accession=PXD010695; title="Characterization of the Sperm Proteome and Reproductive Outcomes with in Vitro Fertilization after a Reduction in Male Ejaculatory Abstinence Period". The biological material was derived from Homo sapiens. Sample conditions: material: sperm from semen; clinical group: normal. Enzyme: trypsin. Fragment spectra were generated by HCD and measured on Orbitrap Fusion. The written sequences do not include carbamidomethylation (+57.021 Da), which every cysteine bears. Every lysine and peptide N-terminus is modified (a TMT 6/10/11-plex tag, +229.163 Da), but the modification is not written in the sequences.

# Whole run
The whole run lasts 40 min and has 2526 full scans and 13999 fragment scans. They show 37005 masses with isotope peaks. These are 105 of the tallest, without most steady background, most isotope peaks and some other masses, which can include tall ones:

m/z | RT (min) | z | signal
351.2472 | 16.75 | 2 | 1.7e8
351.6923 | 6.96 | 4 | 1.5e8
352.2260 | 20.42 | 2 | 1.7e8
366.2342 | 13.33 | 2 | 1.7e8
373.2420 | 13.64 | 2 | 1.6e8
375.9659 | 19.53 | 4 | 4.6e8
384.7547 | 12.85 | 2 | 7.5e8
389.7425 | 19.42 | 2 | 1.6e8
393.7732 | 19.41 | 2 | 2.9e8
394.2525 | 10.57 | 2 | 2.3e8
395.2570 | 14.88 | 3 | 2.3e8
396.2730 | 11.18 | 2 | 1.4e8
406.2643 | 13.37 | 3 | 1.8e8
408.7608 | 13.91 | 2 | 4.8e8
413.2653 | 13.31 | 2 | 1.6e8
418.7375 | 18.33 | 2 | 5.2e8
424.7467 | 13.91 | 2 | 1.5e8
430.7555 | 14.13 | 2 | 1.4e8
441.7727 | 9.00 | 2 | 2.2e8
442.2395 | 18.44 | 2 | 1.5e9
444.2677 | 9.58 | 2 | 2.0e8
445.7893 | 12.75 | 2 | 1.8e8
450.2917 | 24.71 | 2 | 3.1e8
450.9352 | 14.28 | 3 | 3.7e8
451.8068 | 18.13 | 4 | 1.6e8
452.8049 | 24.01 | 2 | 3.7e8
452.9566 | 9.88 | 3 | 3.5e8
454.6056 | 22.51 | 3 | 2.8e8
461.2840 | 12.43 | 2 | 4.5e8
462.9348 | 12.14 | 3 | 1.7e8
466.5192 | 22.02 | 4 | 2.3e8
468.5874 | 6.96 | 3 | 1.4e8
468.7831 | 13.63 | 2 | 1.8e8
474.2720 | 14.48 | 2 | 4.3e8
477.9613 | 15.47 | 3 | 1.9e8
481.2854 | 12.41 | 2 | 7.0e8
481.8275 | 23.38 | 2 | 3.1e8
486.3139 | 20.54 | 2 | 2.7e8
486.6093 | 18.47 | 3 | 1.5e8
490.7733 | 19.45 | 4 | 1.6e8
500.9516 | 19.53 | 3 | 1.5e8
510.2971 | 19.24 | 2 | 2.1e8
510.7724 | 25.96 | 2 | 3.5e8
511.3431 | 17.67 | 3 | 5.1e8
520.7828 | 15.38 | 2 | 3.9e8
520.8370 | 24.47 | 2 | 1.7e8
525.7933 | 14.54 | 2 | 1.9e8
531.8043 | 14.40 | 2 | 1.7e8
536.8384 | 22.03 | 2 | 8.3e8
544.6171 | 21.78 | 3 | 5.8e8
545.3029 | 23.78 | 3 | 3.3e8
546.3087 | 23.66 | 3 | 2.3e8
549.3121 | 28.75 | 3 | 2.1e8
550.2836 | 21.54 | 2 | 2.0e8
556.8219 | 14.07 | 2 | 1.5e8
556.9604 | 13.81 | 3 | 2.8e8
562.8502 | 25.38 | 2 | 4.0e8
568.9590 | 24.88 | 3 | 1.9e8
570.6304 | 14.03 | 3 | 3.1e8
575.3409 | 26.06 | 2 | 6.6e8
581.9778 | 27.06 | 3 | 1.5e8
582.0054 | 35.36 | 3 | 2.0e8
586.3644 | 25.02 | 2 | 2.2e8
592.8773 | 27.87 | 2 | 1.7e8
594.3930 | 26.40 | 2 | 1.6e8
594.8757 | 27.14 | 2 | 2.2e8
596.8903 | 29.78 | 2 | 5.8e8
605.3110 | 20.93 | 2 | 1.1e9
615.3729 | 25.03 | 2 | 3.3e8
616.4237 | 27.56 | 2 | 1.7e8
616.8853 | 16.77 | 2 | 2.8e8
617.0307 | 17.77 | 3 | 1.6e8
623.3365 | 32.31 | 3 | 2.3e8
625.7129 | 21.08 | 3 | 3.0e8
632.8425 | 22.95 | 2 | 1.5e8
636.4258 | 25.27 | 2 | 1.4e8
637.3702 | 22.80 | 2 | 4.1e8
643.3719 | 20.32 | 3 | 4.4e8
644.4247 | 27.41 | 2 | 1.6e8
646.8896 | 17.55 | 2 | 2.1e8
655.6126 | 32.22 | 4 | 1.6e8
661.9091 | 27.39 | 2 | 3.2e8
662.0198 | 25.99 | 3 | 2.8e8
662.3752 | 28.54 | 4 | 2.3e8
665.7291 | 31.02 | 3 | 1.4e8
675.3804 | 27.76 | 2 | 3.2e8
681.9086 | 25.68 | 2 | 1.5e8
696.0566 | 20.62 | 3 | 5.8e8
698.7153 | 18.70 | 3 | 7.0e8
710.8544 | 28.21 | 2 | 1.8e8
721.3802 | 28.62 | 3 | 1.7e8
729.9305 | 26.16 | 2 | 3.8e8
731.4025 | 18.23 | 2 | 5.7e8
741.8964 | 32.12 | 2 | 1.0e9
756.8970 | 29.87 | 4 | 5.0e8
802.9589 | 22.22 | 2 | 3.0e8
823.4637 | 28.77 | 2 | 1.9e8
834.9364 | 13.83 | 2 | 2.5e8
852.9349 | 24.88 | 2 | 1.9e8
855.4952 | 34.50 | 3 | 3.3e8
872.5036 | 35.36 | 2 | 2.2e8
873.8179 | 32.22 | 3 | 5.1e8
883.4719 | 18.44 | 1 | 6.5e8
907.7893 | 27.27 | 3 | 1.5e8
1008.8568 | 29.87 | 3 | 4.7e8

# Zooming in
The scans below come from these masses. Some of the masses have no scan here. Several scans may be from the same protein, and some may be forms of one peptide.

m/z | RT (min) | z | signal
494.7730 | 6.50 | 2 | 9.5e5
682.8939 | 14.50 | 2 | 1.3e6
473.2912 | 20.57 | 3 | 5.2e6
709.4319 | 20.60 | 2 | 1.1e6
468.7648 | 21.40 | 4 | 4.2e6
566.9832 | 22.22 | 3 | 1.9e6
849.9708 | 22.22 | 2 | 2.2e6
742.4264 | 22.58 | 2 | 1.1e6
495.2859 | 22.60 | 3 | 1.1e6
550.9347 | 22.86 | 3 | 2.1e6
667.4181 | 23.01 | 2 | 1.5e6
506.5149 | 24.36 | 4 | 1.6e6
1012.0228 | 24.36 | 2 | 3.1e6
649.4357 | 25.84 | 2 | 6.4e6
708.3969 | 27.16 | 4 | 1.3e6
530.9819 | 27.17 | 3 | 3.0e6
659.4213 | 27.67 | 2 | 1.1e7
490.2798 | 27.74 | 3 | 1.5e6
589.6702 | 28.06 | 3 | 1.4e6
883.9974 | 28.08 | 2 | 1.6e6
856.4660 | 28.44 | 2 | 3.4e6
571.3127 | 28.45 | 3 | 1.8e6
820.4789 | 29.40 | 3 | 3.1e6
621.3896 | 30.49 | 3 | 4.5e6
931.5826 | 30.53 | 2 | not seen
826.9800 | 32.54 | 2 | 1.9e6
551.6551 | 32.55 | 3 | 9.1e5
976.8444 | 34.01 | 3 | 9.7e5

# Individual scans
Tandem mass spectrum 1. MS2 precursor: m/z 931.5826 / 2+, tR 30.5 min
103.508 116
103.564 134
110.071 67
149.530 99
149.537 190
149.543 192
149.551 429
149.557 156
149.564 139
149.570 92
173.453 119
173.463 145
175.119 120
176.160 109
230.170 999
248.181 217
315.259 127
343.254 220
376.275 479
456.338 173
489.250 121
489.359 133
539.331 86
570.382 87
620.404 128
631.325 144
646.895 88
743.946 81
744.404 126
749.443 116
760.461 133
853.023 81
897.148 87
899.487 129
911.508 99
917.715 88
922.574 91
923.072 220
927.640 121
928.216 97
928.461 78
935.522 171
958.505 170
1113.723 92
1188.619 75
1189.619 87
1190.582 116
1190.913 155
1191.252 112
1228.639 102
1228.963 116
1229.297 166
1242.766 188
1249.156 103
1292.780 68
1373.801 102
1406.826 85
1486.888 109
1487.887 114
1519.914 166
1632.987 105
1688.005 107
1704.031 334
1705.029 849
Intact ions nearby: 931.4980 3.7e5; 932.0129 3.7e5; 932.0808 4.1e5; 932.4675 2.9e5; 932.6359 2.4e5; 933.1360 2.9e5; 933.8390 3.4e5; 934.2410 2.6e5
Potential peptides: {"ILNKWEMLK": 0.99}
Source protein: Serine/threonine-protein kinase MRCK beta (CDC42BPB, Q9Y5S2) (or a close relative)
Fragment matches: {"tag ion": 230.17, "a1": 315.26, "b1": 343.25, "y1": 376.28, "b2": 456.34, "y2": 489.36, "b3": 570.38, "y3": 620.40, "y6++": 646.90, "b8++": 743.95, "y4": 749.44, "y8++": 760.46, "precursor-H2O++": 922.57, "precursor-NH3++": 923.07, "b4": 927.64, "y5": 935.52, "b5": 1113.72, "b6": 1242.77, "y6": 1292.78, "b7": 1373.80, "y7": 1406.83, "b8": 1486.89, "b8 iso1": 1487.89, "y8": 1519.91}

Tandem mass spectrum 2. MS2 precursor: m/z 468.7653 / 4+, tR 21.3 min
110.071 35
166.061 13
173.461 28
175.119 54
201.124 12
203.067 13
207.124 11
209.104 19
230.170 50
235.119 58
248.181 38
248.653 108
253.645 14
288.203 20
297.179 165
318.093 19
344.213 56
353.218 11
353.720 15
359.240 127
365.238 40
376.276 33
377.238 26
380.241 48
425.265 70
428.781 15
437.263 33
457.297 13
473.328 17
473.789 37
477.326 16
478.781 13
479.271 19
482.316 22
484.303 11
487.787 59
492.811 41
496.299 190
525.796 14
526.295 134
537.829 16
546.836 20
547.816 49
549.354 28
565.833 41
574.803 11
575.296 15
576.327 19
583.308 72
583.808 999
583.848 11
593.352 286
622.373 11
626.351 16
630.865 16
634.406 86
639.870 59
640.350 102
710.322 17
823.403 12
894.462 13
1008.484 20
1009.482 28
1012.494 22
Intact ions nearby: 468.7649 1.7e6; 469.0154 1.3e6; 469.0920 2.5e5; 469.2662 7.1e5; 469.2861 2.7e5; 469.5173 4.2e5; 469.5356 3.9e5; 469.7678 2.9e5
Potential peptides: none found

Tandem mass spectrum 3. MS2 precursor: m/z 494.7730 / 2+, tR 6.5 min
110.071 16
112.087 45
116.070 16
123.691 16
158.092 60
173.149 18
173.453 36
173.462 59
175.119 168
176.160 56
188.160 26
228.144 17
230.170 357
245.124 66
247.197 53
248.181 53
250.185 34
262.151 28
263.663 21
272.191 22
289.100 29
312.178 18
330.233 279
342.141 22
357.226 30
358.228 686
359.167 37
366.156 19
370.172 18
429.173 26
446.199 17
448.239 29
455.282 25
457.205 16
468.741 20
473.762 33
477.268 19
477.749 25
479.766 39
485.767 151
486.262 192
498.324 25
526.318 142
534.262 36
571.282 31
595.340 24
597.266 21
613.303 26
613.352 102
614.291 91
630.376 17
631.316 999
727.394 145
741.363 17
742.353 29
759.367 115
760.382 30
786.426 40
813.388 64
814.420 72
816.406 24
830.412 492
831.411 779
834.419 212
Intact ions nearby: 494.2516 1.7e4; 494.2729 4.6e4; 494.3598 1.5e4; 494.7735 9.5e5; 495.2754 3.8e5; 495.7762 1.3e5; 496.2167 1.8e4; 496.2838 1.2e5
Potential peptides: {"QPASNSR": 0.99}
Source protein: DmX-like protein 1 (DMXL1, Q9Y485)
Fragment matches: {"R-NH3 immonium": 112.09, "y1-NH3": 158.09, "y1": 175.12, "tag ion": 230.17, "y2-NH3": 245.12, "y2": 262.15, "a1": 330.23, "b1": 358.23, "y3-NH3": 359.17, "int. PASN": 370.17, "y4-NH3": 446.20, "b2": 455.28, "int. PASNS": 457.21, "precursor-H2O++": 485.77, "precursor-NH3++": 486.26, "a3": 498.32, "b3": 526.32, "y5": 534.26, "b4-H2O": 595.34, "y6-H2O": 613.30, "b4": 613.35, "y6-NH3": 614.29, "y6": 631.32, "b5": 727.39, "a6": 786.43, "b6": 814.42}

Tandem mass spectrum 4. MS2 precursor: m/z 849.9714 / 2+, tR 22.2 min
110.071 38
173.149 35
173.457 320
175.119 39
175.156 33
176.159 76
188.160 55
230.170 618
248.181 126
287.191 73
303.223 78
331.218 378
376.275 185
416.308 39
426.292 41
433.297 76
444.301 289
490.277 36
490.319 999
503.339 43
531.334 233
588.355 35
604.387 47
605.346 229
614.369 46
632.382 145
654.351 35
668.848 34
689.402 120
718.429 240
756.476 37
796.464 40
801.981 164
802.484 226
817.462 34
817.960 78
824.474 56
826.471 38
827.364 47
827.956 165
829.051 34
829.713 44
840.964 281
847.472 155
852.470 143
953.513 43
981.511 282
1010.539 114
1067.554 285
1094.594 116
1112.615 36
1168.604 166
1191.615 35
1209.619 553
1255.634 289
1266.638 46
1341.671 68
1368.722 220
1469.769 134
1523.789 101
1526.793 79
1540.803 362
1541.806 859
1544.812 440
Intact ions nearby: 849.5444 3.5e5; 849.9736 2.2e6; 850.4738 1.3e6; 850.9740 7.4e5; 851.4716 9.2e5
Potential peptides: {"TLSTGYEIDGGK": 0.99}
Source protein: DmX-like protein 1 (DMXL1, Q9Y485)
Fragment matches: {"tag ion": 230.17, "a1": 303.22, "b1": 331.22, "y1": 376.28, "a2": 416.31, "b2-H2O": 426.29, "y2": 433.30, "b2": 444.30, "y3": 490.32, "a3": 503.34, "b3": 531.33, "a4": 604.39, "y4": 605.35, "b4-H2O": 614.37, "b4": 632.38, "b5": 689.40, "y5": 718.43, "a6": 824.47, "precursor-H2O++": 840.96, "y6": 847.47, "b6": 852.47, "a7": 953.51, "b7": 981.51, "y7": 1010.54, "y8": 1067.55, "b8": 1094.59, "y9": 1168.60, "b9-H2O": 1191.62, "b9": 1209.62, "y10": 1255.63, "b10": 1266.64, "y11": 1368.72}

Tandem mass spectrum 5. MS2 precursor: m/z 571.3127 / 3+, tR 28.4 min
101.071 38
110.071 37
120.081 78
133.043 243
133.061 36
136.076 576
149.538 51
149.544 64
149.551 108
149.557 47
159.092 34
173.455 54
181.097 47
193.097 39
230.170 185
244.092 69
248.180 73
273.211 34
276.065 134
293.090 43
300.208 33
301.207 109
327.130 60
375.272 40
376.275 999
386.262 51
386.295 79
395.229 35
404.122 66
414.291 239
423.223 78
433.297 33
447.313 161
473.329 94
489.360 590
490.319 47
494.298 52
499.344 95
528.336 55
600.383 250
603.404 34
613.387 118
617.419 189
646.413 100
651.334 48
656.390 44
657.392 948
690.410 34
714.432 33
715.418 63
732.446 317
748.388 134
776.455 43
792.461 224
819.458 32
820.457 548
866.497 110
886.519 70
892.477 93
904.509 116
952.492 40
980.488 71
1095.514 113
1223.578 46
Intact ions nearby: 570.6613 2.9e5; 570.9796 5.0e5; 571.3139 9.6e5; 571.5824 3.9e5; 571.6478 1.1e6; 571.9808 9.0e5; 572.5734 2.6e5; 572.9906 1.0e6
Potential peptides: {"AIWGYCDQLK": 0.99}
Source protein: Importin-9 (IPO9, Q96P70)
Fragment matches: {"Q immonium": 101.07, "C(cam) immonium": 133.04, "Y immonium": 136.08, "W immonium": 159.09, "tag ion": 230.17, "int. DQ": 244.09, "a1": 273.21, "int. CD": 276.07, "b1": 301.21, "y1": 376.28, "a2": 386.30, "int. CDQ": 404.12, "b2": 414.29, "y2": 489.36, "y3": 617.42, "b4": 657.39, "y4-H2O": 714.43, "y4-NH3": 715.42, "y4": 732.45, "a5": 792.46, "b5": 820.46, "y5": 892.48, "a6": 952.49, "b6": 980.49, "b7": 1095.51, "b8": 1223.58}

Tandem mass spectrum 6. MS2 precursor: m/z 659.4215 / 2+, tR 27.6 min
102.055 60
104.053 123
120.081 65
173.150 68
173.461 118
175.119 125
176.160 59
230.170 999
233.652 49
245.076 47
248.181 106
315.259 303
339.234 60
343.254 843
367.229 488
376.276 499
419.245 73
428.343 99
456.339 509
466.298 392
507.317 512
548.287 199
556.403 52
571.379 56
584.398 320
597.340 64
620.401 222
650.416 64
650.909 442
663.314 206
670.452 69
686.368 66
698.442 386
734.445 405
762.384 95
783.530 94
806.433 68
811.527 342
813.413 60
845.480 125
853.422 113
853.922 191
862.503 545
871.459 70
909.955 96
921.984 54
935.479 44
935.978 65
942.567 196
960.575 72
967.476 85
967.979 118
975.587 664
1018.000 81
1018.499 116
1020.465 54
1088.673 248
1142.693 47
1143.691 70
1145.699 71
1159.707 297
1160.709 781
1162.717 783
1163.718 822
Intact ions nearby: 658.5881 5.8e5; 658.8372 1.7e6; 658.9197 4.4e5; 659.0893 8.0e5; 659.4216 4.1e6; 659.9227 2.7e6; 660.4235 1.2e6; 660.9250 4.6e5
Potential peptides: {"LIQNIMK": 0.99}
Source protein: Cysteine desulfurase (NFS1, Q9Y697)
Fragment matches: {"M immonium": 104.05, "tag ion": 230.17, "a1": 315.26, "b1": 343.25, "y1": 376.28, "a2": 428.34, "b2": 456.34, "y2": 507.32, "a3": 556.40, "b3": 584.40, "y3": 620.40, "precursor-H2O++": 650.42, "precursor-NH3++": 650.91, "b4": 698.44, "y4": 734.45, "a5": 783.53, "b5": 811.53, "y5-NH3": 845.48, "y5": 862.50, "b6": 942.57, "y6": 975.59}

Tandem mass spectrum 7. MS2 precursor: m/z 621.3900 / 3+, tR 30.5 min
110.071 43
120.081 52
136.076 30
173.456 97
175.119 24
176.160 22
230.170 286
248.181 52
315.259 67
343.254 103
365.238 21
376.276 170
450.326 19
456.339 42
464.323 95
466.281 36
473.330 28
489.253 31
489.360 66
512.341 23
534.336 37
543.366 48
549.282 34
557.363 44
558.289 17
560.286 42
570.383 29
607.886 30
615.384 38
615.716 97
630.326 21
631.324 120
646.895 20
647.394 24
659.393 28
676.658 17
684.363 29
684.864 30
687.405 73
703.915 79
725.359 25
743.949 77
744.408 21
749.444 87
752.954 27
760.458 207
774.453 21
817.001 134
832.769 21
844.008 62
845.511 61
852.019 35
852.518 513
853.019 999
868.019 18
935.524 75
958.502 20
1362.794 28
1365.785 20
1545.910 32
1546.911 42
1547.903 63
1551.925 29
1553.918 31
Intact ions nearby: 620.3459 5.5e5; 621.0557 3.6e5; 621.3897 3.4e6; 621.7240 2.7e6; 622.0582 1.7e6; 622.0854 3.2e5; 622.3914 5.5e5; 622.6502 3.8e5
The same neutral mass as scan 1, at another charge and at about the same time. The peaks in common include that scan's b3, b8++, y1, y2, y4, y5, y6++ and y8++.
Potential peptides: {"ILNKWEMLK": 0.99}
Source protein: Serine/threonine-protein kinase MRCK beta (CDC42BPB, Q9Y5S2) (or a close relative)
Fragment matches: {"tag ion": 230.17, "a1": 315.26, "b1": 343.25, "y1": 376.28, "b2": 456.34, "b4++": 464.32, "y2": 489.36, "b5++": 557.36, "b3": 570.38, "precursor-H2O+++": 615.38, "precursor-NH3+++": 615.72, "y6++": 646.90, "y6++ iso1": 647.39, "b7++": 687.41, "y7++": 703.92, "b8++": 743.95, "y4": 749.44, "y8++": 760.46, "y5": 935.52}

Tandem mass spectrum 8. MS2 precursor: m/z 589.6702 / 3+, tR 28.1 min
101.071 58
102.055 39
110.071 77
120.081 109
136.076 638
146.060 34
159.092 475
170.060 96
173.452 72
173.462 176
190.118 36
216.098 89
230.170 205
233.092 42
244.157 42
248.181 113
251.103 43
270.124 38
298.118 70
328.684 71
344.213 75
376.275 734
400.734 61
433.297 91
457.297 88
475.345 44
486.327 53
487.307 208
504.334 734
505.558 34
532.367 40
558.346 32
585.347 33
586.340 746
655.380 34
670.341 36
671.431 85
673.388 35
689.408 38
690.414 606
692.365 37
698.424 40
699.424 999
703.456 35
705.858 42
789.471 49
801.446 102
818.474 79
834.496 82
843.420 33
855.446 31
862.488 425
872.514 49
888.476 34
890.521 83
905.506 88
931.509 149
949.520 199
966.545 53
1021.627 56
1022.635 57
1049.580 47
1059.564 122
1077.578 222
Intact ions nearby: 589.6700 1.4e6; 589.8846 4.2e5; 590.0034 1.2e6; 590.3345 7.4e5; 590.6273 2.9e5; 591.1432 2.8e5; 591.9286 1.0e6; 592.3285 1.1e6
Potential peptides: {"NLELYSQWQK": 0.90}
Source protein: DmX-like protein 1 (DMXL1, Q9Y485)
Fragment matches: {"Q immonium": 101.07, "E immonium": 102.06, "Y immonium": 136.08, "W immonium": 159.09, "int. SQ": 216.10, "tag ion": 230.17, "int. YS-H2O": 233.09, "y2-NH3++": 244.16, "int. YS": 251.10, "b1": 344.21, "y1": 376.28, "b2": 457.30, "y2-H2O": 486.33, "y2-NH3": 487.31, "y2": 504.33, "a3": 558.35, "b3": 586.34, "a4": 671.43, "y3-NH3": 673.39, "y3": 690.41, "b4": 699.42, "y4-NH3": 801.45, "y4": 818.47, "a5": 834.50, "b5": 862.49, "y5-NH3": 888.48, "y5": 905.51, "b6-H2O": 931.51, "b6": 949.52, "a7": 1049.58, "b7-H2O": 1059.56, "b7": 1077.58}

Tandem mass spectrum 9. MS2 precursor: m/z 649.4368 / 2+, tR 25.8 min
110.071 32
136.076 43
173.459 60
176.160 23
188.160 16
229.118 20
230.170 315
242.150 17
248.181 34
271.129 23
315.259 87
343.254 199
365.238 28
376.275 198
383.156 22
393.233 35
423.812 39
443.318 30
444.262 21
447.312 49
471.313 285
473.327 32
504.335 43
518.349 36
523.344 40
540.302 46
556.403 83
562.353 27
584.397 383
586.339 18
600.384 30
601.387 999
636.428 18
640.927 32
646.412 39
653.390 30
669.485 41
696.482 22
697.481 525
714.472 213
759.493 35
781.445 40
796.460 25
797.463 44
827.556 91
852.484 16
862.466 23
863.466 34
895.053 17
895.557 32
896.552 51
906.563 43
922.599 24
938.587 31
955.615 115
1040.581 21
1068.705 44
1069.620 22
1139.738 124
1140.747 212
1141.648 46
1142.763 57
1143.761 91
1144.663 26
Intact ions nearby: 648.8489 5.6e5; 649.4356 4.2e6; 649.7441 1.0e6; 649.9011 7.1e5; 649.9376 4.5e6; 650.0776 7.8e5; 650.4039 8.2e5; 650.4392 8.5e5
Potential peptides: {"LQIIPGAK": 0.99}
Source protein: DmX-like protein 1 (DMXL1, Q9Y485)
Fragment matches: {"tag ion": 230.17, "int. QI": 242.15, "a1": 315.26, "b1": 343.25, "y1": 376.28, "a2": 443.32, "y2": 447.31, "b2": 471.31, "y3": 504.34, "a3": 556.40, "b3": 584.40, "y4": 601.39, "precursor-NH3++": 640.93, "a4": 669.49, "b4": 697.48, "y5": 714.47, "y6": 827.56, "b7": 922.60, "y7-NH3": 938.59, "y7": 955.62}
Probable co-eluting peptide: YFLQAAK, 2+, precursor 649.90. Ions: y3 518.35, b2 540.30, y4 646.41, b3 653.39, y5 759.49, b4 781.45, b5 852.48, y6 906.56

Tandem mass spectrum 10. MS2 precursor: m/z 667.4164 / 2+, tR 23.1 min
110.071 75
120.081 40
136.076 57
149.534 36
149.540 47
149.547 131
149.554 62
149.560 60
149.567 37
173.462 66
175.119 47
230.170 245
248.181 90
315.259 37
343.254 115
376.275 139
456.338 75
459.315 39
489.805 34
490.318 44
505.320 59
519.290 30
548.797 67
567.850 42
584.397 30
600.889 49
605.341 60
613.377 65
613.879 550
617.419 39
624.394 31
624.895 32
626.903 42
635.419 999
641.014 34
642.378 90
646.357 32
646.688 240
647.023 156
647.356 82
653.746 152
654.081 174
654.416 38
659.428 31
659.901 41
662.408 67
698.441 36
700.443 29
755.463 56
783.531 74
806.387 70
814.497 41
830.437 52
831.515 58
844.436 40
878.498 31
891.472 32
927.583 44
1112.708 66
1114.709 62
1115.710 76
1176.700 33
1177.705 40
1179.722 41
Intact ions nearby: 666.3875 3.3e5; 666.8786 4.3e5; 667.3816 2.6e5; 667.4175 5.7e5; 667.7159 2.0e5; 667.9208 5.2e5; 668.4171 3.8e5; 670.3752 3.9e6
Against scan 6, the neutral mass is about 15.99 Da heavier. Shared peaks include that scan's b1, b2, b3, b4 and y1. Moved by the same mass: that scan's y5 to 878.50.
Potential peptides: {"LIQNIM(ox)K": 0.90}
Source protein: Cysteine desulfurase (NFS1, Q9Y697)
Fragment matches: {"tag ion": 230.17, "a1": 315.26, "b1": 343.25, "y1": 376.28, "b2": 456.34, "y2-CH4SO": 459.32, "b3": 584.40, "precursor-CH4SO++": 635.42, "b4": 698.44, "y5-CH4SO": 814.50, "y5": 878.50, "y6-CH4SO": 927.58}

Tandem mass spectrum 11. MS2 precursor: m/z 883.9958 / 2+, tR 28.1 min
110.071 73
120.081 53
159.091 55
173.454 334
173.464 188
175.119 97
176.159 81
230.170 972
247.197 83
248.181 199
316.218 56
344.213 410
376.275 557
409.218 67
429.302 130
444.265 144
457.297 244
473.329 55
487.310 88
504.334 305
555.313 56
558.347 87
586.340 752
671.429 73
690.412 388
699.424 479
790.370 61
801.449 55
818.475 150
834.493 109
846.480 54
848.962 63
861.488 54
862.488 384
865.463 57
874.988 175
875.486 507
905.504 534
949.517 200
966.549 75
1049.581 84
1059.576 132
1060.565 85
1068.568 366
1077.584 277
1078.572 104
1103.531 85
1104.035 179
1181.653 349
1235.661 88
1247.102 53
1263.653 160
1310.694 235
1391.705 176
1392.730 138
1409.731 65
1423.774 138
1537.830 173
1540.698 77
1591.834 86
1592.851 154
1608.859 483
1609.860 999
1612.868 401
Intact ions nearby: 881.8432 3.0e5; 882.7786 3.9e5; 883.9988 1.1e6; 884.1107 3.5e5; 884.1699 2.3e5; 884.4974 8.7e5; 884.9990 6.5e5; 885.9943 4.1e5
The same neutral mass as scan 8, in a different charge state and at about the same time. Recurring here: scan 8's b5, b6, b7, y1, y2, y3, y4 and y5.
Potential peptides: {"NLELYSQWQK": 0.99}
Source protein: DmX-like protein 1 (DMXL1, Q9Y485)
Fragment matches: {"W immonium": 159.09, "tag ion": 230.17, "a1": 316.22, "b1": 344.21, "y1": 376.28, "a2": 429.30, "b2": 457.30, "y2-NH3": 487.31, "y2": 504.33, "a3": 558.35, "b3": 586.34, "a4": 671.43, "y3": 690.41, "b4": 699.42, "y4-NH3": 801.45, "y4": 818.48, "a5": 834.49, "b5": 862.49, "precursor-H2O++": 874.99, "precursor-NH3++": 875.49, "y5": 905.50, "b6": 949.52, "a7": 1049.58, "b7-H2O": 1059.58, "y6": 1068.57, "b7": 1077.58, "y7": 1181.65, "a8": 1235.66, "b8": 1263.65, "y8": 1310.69, "b9": 1391.71, "y9": 1423.77}

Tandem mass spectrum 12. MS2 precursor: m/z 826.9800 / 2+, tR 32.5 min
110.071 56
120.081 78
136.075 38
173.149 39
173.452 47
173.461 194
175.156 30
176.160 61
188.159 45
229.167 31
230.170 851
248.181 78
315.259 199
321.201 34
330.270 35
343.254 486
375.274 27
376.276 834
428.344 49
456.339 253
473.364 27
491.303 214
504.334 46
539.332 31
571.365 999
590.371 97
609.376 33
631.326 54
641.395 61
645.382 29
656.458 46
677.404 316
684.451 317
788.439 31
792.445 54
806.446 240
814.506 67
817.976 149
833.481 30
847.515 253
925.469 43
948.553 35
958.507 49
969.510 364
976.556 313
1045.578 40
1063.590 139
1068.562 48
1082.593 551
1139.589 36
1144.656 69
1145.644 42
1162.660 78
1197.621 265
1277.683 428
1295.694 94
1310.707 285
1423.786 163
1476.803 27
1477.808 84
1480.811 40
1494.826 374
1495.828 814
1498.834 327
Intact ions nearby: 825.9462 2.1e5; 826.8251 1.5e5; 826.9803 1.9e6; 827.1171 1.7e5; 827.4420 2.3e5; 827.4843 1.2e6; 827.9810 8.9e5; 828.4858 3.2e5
Potential peptides: {"LLDLYESVDK": 0.99}
Source protein: Superkiller complex protein 3 (SKIC3, Q6PGP7)
Fragment matches: {"Y immonium": 136.08, "tag ion": 230.17, "a1": 315.26, "b1": 343.25, "y1": 376.28, "a2": 428.34, "b2": 456.34, "y2": 491.30, "b3": 571.37, "y3": 590.37, "a4": 656.46, "y4": 677.40, "b4": 684.45, "y5-H2O": 788.44, "y5": 806.45, "precursor-H2O++": 817.98, "b5": 847.52, "y6": 969.51, "b6": 976.56, "b7-H2O": 1045.58, "b7": 1063.59, "y7": 1082.59, "b8-H2O": 1144.66, "b8": 1162.66, "y8": 1197.62, "b9": 1277.68, "y9": 1310.71}

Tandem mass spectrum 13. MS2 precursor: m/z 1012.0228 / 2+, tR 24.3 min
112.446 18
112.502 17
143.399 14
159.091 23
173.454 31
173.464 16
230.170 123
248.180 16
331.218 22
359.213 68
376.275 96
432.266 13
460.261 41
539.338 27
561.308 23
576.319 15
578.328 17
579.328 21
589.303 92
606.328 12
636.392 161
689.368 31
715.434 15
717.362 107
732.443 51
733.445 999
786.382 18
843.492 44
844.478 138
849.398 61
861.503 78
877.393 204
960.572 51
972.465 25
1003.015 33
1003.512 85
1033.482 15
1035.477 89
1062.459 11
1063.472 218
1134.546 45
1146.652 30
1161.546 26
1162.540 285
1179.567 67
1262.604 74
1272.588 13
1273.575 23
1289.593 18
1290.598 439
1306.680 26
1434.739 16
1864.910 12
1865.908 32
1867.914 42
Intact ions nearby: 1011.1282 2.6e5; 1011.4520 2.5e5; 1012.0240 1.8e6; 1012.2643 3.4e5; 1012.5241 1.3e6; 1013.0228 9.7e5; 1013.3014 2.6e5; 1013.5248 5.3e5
Potential peptides: {"ETEQCWVQPPYK": 0.99}
Source protein: Protein WFDC9 (WFDC9, Q8NEX5)
Fragment matches: {"W immonium": 159.09, "tag ion": 230.17, "a1": 331.22, "b1": 359.21, "y1": 376.28, "a2": 432.27, "b2": 460.26, "y2": 539.34, "a3": 561.31, "b3": 589.30, "y3": 636.39, "a4": 689.37, "y4-H2O": 715.43, "b4": 717.36, "y4": 733.45, "y5-NH3": 844.48, "a5": 849.40, "y5": 861.50, "b5": 877.39, "y6": 960.57, "precursor-H2O++": 1003.02, "precursor-NH3++": 1003.51, "a6": 1035.48, "b6": 1063.47, "a7": 1134.55, "y7": 1146.65, "b7": 1162.54, "a8": 1262.60, "b8-H2O": 1272.59, "b8-NH3": 1273.58, "b8": 1290.60, "y8": 1306.68, "y9": 1434.74}

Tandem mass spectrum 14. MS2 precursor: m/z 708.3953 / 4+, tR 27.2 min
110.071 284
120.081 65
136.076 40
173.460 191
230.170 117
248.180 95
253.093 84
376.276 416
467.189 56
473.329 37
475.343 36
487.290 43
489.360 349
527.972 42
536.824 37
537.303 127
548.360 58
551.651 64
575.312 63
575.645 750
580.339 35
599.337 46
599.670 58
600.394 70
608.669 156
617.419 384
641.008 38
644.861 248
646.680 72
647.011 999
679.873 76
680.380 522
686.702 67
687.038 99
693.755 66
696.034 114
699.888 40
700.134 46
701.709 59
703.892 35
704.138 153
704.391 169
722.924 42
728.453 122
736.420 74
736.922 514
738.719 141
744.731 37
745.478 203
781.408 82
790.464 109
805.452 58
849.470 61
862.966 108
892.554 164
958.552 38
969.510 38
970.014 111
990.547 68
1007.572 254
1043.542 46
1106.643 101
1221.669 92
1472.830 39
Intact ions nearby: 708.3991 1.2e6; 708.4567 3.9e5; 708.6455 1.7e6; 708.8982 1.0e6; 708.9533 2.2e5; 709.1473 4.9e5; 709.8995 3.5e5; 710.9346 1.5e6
Potential peptides: {"QKEEVSEALHDVDFQQLK": 0.99}
Source protein: Cilia- and flagella-associated protein 263 (CFAP263, Q9H0I3)
Fragment matches: {"H immonium": 110.07, "F immonium": 120.08, "tag ion": 230.17, "int. HD": 253.09, "y1": 376.28, "int. HDVD": 467.19, "b4++": 487.29, "y2": 489.36, "b5++": 536.82, "b10+++": 537.30, "b11+++": 575.65, "b6++": 580.34, "y3-NH3": 600.39, "b12+++": 608.67, "y3": 617.42, "b7++": 644.86, "b13+++": 647.01, "y9++": 679.87, "b8++": 680.38, "b14+++": 696.03, "precursor-H2O++++": 703.89, "precursor-NH3++++": 704.14, "precursor-NH3++++ iso1": 704.39, "y4-NH3": 728.45, "b9++": 736.92, "b15+++": 738.72, "y4": 745.48, "b16+++": 781.41, "b10++": 805.45, "b11++": 862.97, "y5": 892.55, "b13++": 970.01, "y6-NH3": 990.55, "y6": 1007.57, "b14++": 1043.54, "y7": 1106.64, "y8": 1221.67, "b9": 1472.83}

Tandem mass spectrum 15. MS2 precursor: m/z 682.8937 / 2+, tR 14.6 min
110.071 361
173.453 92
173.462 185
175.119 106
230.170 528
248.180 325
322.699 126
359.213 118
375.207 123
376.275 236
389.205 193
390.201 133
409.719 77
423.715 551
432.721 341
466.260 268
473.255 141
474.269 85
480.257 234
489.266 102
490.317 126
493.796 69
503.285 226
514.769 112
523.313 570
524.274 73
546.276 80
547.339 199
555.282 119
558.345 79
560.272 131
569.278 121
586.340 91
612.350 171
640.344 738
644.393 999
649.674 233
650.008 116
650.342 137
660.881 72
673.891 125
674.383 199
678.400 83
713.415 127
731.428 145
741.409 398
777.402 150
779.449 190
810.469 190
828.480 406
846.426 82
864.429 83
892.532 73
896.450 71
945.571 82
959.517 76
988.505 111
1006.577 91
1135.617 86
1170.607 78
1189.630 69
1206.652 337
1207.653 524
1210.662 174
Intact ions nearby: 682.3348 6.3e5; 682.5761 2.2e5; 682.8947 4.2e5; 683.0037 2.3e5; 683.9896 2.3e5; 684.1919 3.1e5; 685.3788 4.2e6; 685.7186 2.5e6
Potential peptides: {"ENITSNTK": 0.90}
Source protein: DmX-like protein 1 (DMXL1, Q9Y485)
Fragment matches: {"tag ion": 230.17, "b1": 359.21, "y1": 376.28, "b2": 473.26, "a3": 558.35, "b3": 586.34, "precursor-H2O++": 673.89, "precursor-NH3++": 674.38, "y4": 678.40, "y5": 779.45, "y6": 892.53, "y7": 1006.58}

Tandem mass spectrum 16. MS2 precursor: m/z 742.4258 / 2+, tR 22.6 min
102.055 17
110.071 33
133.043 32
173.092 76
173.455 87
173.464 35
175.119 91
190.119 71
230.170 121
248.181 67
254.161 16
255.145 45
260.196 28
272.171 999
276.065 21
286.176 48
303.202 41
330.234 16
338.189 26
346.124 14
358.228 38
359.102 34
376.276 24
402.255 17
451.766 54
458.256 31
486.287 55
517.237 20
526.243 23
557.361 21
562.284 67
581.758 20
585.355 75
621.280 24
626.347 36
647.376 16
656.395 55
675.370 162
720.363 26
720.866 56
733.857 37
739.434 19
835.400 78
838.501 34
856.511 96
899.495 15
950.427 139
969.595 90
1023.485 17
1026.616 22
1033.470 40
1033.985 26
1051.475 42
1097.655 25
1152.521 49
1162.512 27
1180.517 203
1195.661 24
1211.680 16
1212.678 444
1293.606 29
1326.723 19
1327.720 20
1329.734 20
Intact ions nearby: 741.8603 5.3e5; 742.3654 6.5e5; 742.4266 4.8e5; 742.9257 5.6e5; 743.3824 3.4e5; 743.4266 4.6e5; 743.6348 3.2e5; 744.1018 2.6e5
Potential peptides: {"QQVASLIGADPR": 0.99}
Source protein: Cysteine desulfurase (NFS1, Q9Y697)
Fragment matches: {"y1": 175.12, "tag ion": 230.17, "y2-H2O": 254.16, "y2-NH3": 255.15, "y2": 272.17, "a1": 330.23, "b1": 358.23, "b2": 486.29, "a3": 557.36, "b3": 585.36, "b4": 656.40, "b6-H2O": 838.50, "b6": 856.51, "y9": 899.50, "b7": 969.60, "b8": 1026.62, "b9": 1097.66, "b10-NH3": 1195.66, "b10": 1212.68}

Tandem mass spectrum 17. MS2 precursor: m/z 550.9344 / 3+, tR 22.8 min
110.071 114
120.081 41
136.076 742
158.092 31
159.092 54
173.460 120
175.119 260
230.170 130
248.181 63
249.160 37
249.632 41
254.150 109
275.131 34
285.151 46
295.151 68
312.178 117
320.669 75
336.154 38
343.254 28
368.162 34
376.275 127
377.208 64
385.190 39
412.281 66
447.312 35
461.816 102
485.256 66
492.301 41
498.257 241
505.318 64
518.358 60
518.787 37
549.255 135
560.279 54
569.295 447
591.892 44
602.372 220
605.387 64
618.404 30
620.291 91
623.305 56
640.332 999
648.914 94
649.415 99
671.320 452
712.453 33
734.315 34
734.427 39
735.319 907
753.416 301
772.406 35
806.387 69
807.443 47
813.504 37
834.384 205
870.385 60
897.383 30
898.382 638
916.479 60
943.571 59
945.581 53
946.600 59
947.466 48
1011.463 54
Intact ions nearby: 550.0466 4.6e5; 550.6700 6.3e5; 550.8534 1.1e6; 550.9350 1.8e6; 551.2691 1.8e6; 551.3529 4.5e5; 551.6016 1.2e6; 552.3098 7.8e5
Potential peptides: {"M(ox)GDADYLAAWHR": 0.99}
Source protein: Protein deacetylase HDAC6 (HDAC6, Q9UBN7)
Fragment matches: {"H immonium": 110.07, "Y immonium": 136.08, "y1-NH3": 158.09, "W immonium": 159.09, "y1": 175.12, "tag ion": 230.17, "y3++": 249.63, "y4++": 285.15, "y2-NH3": 295.15, "y2": 312.18, "y5++": 320.67, "b1": 377.21, "b3-CH4SO": 485.26, "y3": 498.26, "b3": 549.26, "y4": 569.30, "b4": 620.29, "y5-NH3": 623.31, "y5": 640.33, "b5-CH4SO": 671.32, "b5": 735.32, "y6": 753.42, "b6-CH4SO": 834.38, "a6": 870.39, "b6": 898.38, "y7": 916.48, "b7-CH4SO": 947.47, "b7": 1011.46}

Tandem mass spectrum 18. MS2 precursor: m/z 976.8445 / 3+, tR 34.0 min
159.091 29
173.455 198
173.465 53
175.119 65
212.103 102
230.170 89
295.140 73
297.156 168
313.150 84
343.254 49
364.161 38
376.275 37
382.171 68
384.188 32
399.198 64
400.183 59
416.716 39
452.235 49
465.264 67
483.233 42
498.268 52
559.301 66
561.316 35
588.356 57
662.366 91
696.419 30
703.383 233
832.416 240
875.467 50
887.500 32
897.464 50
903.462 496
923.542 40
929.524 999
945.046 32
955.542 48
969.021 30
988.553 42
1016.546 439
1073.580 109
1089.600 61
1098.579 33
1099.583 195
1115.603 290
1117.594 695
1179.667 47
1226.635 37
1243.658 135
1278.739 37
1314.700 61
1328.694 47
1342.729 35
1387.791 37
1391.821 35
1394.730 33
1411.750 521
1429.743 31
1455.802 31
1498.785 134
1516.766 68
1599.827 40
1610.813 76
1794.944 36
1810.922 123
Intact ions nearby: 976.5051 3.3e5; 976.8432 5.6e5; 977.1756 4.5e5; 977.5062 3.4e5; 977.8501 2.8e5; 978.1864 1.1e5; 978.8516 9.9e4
Potential peptides: {"TGSLDEALTPNTSPAQWPGITCLIR as its M+1 isotope": 0.99}
Source protein: DmX-like protein 1 (DMXL1, Q9Y485)
Fragment matches: {"W immonium": 159.09, "y1": 175.12, "int. PN": 212.10, "tag ion": 230.17, "int. TPN-H2O": 295.14, "int. PAQ": 297.16, "int. TPN": 313.15, "int. SPAQ": 384.19, "int. PNTS": 400.18, "y8++": 465.26, "int. PAQW": 483.23, "y4": 561.32, "b4": 588.36, "y5": 662.37, "b5": 703.38, "a7": 875.47, "b7": 903.46, "y8": 929.52, "a8": 988.55, "b8": 1016.55, "a9": 1089.60, "y9-NH3": 1098.58, "b9-H2O": 1099.58, "y9": 1115.60, "b9": 1117.59, "y10-NH3": 1226.64, "y10": 1243.66, "y11": 1314.70, "b11": 1328.69, "y12-NH3": 1394.73, "y12": 1411.75, "b12": 1429.74, "y13": 1498.79, "b13": 1516.77, "y14": 1599.83, "y16": 1810.92}

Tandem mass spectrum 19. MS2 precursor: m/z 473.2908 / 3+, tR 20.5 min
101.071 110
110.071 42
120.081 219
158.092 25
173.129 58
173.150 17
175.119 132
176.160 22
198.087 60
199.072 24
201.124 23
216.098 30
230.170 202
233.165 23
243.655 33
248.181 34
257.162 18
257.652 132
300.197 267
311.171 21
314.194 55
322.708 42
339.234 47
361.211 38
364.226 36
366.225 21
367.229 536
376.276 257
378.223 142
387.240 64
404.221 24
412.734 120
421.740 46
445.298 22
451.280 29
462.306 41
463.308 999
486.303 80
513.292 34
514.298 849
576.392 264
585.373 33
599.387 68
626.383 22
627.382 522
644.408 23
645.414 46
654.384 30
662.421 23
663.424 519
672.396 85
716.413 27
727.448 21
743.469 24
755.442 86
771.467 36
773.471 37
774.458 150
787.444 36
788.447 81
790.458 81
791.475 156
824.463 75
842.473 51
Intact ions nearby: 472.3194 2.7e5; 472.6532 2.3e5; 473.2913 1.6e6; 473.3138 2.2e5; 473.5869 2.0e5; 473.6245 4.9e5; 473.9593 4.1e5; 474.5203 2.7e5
Potential peptides: {"HFIQSLSK": 0.99}
Source protein: Superkiller complex protein 3 (SKIC3, Q6PGP7)
Fragment matches: {"Q immonium": 101.07, "H immonium": 110.07, "F immonium": 120.08, "int. SL-CO": 173.13, "int. QS-H2O": 198.09, "int. SL": 201.12, "int. QS": 216.10, "tag ion": 230.17, "b2++": 257.65, "b3++": 314.19, "a1": 339.23, "b1": 367.23, "y1": 376.28, "b4++": 378.22, "y5-H2O++": 387.24, "b5-H2O++": 412.73, "b5++": 421.74, "y2-H2O": 445.30, "y2": 463.31, "a2": 486.30, "b2": 514.30, "y3": 576.39, "a3": 599.39, "b3": 627.38, "y4-H2O": 645.41, "y4": 663.42, "a4": 727.45, "b4": 755.44, "y5-H2O": 773.47, "y5-NH3": 774.46, "b5-H2O": 824.46, "b5": 842.47}

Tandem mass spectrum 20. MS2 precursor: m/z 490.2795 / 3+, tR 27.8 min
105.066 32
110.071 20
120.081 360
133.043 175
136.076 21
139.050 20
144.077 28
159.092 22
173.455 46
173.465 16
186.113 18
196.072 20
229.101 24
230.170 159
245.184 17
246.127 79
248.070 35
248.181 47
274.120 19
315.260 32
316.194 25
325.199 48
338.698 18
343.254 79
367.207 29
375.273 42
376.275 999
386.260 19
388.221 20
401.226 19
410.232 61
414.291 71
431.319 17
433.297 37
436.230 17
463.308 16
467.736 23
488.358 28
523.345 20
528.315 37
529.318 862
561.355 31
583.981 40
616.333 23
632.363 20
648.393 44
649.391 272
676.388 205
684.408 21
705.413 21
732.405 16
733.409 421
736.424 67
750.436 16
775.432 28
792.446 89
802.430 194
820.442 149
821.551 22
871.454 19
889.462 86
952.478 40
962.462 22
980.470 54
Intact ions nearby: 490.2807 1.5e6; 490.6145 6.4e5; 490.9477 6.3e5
Potential peptides: {"LADFGSCLK": 0.99}
Source protein: Serine/threonine-protein kinase MRCK beta (CDC42BPB, Q9Y5S2) (or a close relative)
Fragment matches: {"F immonium": 120.08, "C(cam) immonium": 133.04, "tag ion": 230.17, "y2++": 245.18, "int. CL-CO": 246.13, "int. SC": 248.07, "int. CL": 274.12, "a1": 315.26, "y3++": 325.20, "b1": 343.25, "y1": 376.28, "y5-H2O++": 388.22, "b2": 414.29, "b3": 529.32, "y3-NH3": 632.36, "a4": 648.39, "y3": 649.39, "b4": 676.39, "a5": 705.41, "b5": 733.41, "y4": 736.42, "y5-H2O": 775.43, "a6": 792.45, "b6-H2O": 802.43, "b6": 820.44, "a7": 952.48, "b7-H2O": 962.46, "b7": 980.47}

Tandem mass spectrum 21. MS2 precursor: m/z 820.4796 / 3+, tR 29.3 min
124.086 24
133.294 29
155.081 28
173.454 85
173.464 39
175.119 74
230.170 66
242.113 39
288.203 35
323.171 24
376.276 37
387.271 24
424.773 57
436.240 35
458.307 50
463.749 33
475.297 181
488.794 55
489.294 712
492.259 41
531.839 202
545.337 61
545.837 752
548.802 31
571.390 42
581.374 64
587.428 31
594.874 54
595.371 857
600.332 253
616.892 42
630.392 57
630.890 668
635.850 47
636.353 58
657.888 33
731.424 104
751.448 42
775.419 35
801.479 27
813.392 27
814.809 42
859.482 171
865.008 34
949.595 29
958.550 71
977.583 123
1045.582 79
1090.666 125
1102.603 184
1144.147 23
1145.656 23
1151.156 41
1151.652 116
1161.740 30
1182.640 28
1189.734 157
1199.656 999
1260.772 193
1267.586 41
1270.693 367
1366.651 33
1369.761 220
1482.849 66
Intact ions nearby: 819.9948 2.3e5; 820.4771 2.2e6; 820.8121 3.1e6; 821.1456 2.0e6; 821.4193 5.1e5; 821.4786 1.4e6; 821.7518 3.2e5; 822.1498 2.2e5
Potential peptides: {"KFNEIVAPGSVQCLAVLR": 0.99}
Source protein: Serine/threonine-protein kinase MRCK beta (CDC42BPB, Q9Y5S2)
Fragment matches: {"int. PG": 155.08, "y1": 175.12, "tag ion": 230.17, "int. PGS": 242.11, "y2": 288.20, "y3": 387.27, "b3++": 424.77, "y4": 458.31, "b4++": 489.29, "b5++": 545.84, "y5": 571.39, "b1": 587.43, "b6++": 595.37, "y11++": 600.33, "b7++": 630.89, "y12++": 635.85, "y12++ iso1": 636.35, "y6": 731.42, "b10++": 751.45, "precursor-NH3+++": 814.81, "y7": 859.48, "b12++": 865.01, "y8": 958.55, "b4": 977.58, "y9": 1045.58, "b5": 1090.67, "y10": 1102.60, "a6": 1161.74, "y11-NH3": 1182.64, "b6": 1189.73, "y11": 1199.66, "b7": 1260.77, "y12": 1270.69, "y13": 1369.76, "y14": 1482.85}

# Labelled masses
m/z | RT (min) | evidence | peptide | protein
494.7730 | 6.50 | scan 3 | QPASNSR | DMXL1
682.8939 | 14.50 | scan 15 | ENITSNTK | DMXL1
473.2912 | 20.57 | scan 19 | HFIQSLSK | SKIC3
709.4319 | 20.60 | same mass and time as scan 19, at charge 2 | HFIQSLSK | SKIC3
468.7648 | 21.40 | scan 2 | no label | -
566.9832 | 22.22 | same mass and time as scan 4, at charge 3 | TLSTGYEIDGGK | DMXL1
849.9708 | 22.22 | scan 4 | TLSTGYEIDGGK | DMXL1
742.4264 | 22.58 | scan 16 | QQVASLIGADPR | NFS1
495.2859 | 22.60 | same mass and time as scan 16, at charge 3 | QQVASLIGADPR | NFS1
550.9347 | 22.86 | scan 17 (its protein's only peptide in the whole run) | M(ox)GDADYLAAWHR | HDAC6 (rests on one peptide)
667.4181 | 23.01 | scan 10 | LIQNIM(ox)K | NFS1
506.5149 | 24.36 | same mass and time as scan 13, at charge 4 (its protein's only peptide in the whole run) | ETEQCWVQPPYK | WFDC9 (rests on one peptide)
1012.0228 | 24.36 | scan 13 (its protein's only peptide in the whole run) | ETEQCWVQPPYK | WFDC9 (rests on one peptide)
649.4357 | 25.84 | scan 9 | LQIIPGAK | DMXL1
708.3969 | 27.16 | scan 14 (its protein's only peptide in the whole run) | QKEEVSEALHDVDFQQLK | CFAP263 (rests on one peptide)
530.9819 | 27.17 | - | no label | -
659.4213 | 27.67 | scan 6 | LIQNIMK | NFS1
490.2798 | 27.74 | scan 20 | LADFGSCLK | CDC42BPB (or a close relative)
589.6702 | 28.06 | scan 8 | NLELYSQWQK | DMXL1
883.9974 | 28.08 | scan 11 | NLELYSQWQK | DMXL1
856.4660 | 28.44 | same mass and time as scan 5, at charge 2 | AIWGYCDQLK | IPO9
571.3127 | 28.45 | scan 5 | AIWGYCDQLK | IPO9
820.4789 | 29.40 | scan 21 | KFNEIVAPGSVQCLAVLR | CDC42BPB
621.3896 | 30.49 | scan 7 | ILNKWEMLK | CDC42BPB (or a close relative)
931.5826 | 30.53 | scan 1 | ILNKWEMLK | CDC42BPB (or a close relative)
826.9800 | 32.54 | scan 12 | LLDLYESVDK | SKIC3
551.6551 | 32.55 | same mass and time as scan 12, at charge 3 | LLDLYESVDK | SKIC3
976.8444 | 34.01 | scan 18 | TGSLDEALTPNTSPAQWPGITCLIR as its M+1 isotope | DMXL1

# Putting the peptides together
- Scans 1, 7, 20 and 21: 3 peptides of Serine/threonine-protein kinase MRCK beta (CDC42BPB, Q9Y5S2). These scans cover residues 106-114, 216-224 and 1366-1383 of its 1711 residues. 2 of the peptides could also come from a close relative.
- Scans 3, 4, 8, 9, 11, 15 and 18: 6 peptides of DmX-like protein 1 (DMXL1, Q9Y485). These scans cover residues 47-54, 94-103, 1063-1069, 1130-1137, 2043-2054 and 2278-2302 of its 3027 residues.
- Scans 6, 10 and 16: 2 peptides of Cysteine desulfurase (NFS1, Q9Y697). These scans cover residues 108-119 and 329-335 of its 457 residues.
- Scans 12 and 19: 2 peptides of Superkiller complex protein 3 (SKIC3, Q6PGP7). These scans cover residues 103-112 and 207-214 of its 1564 residues.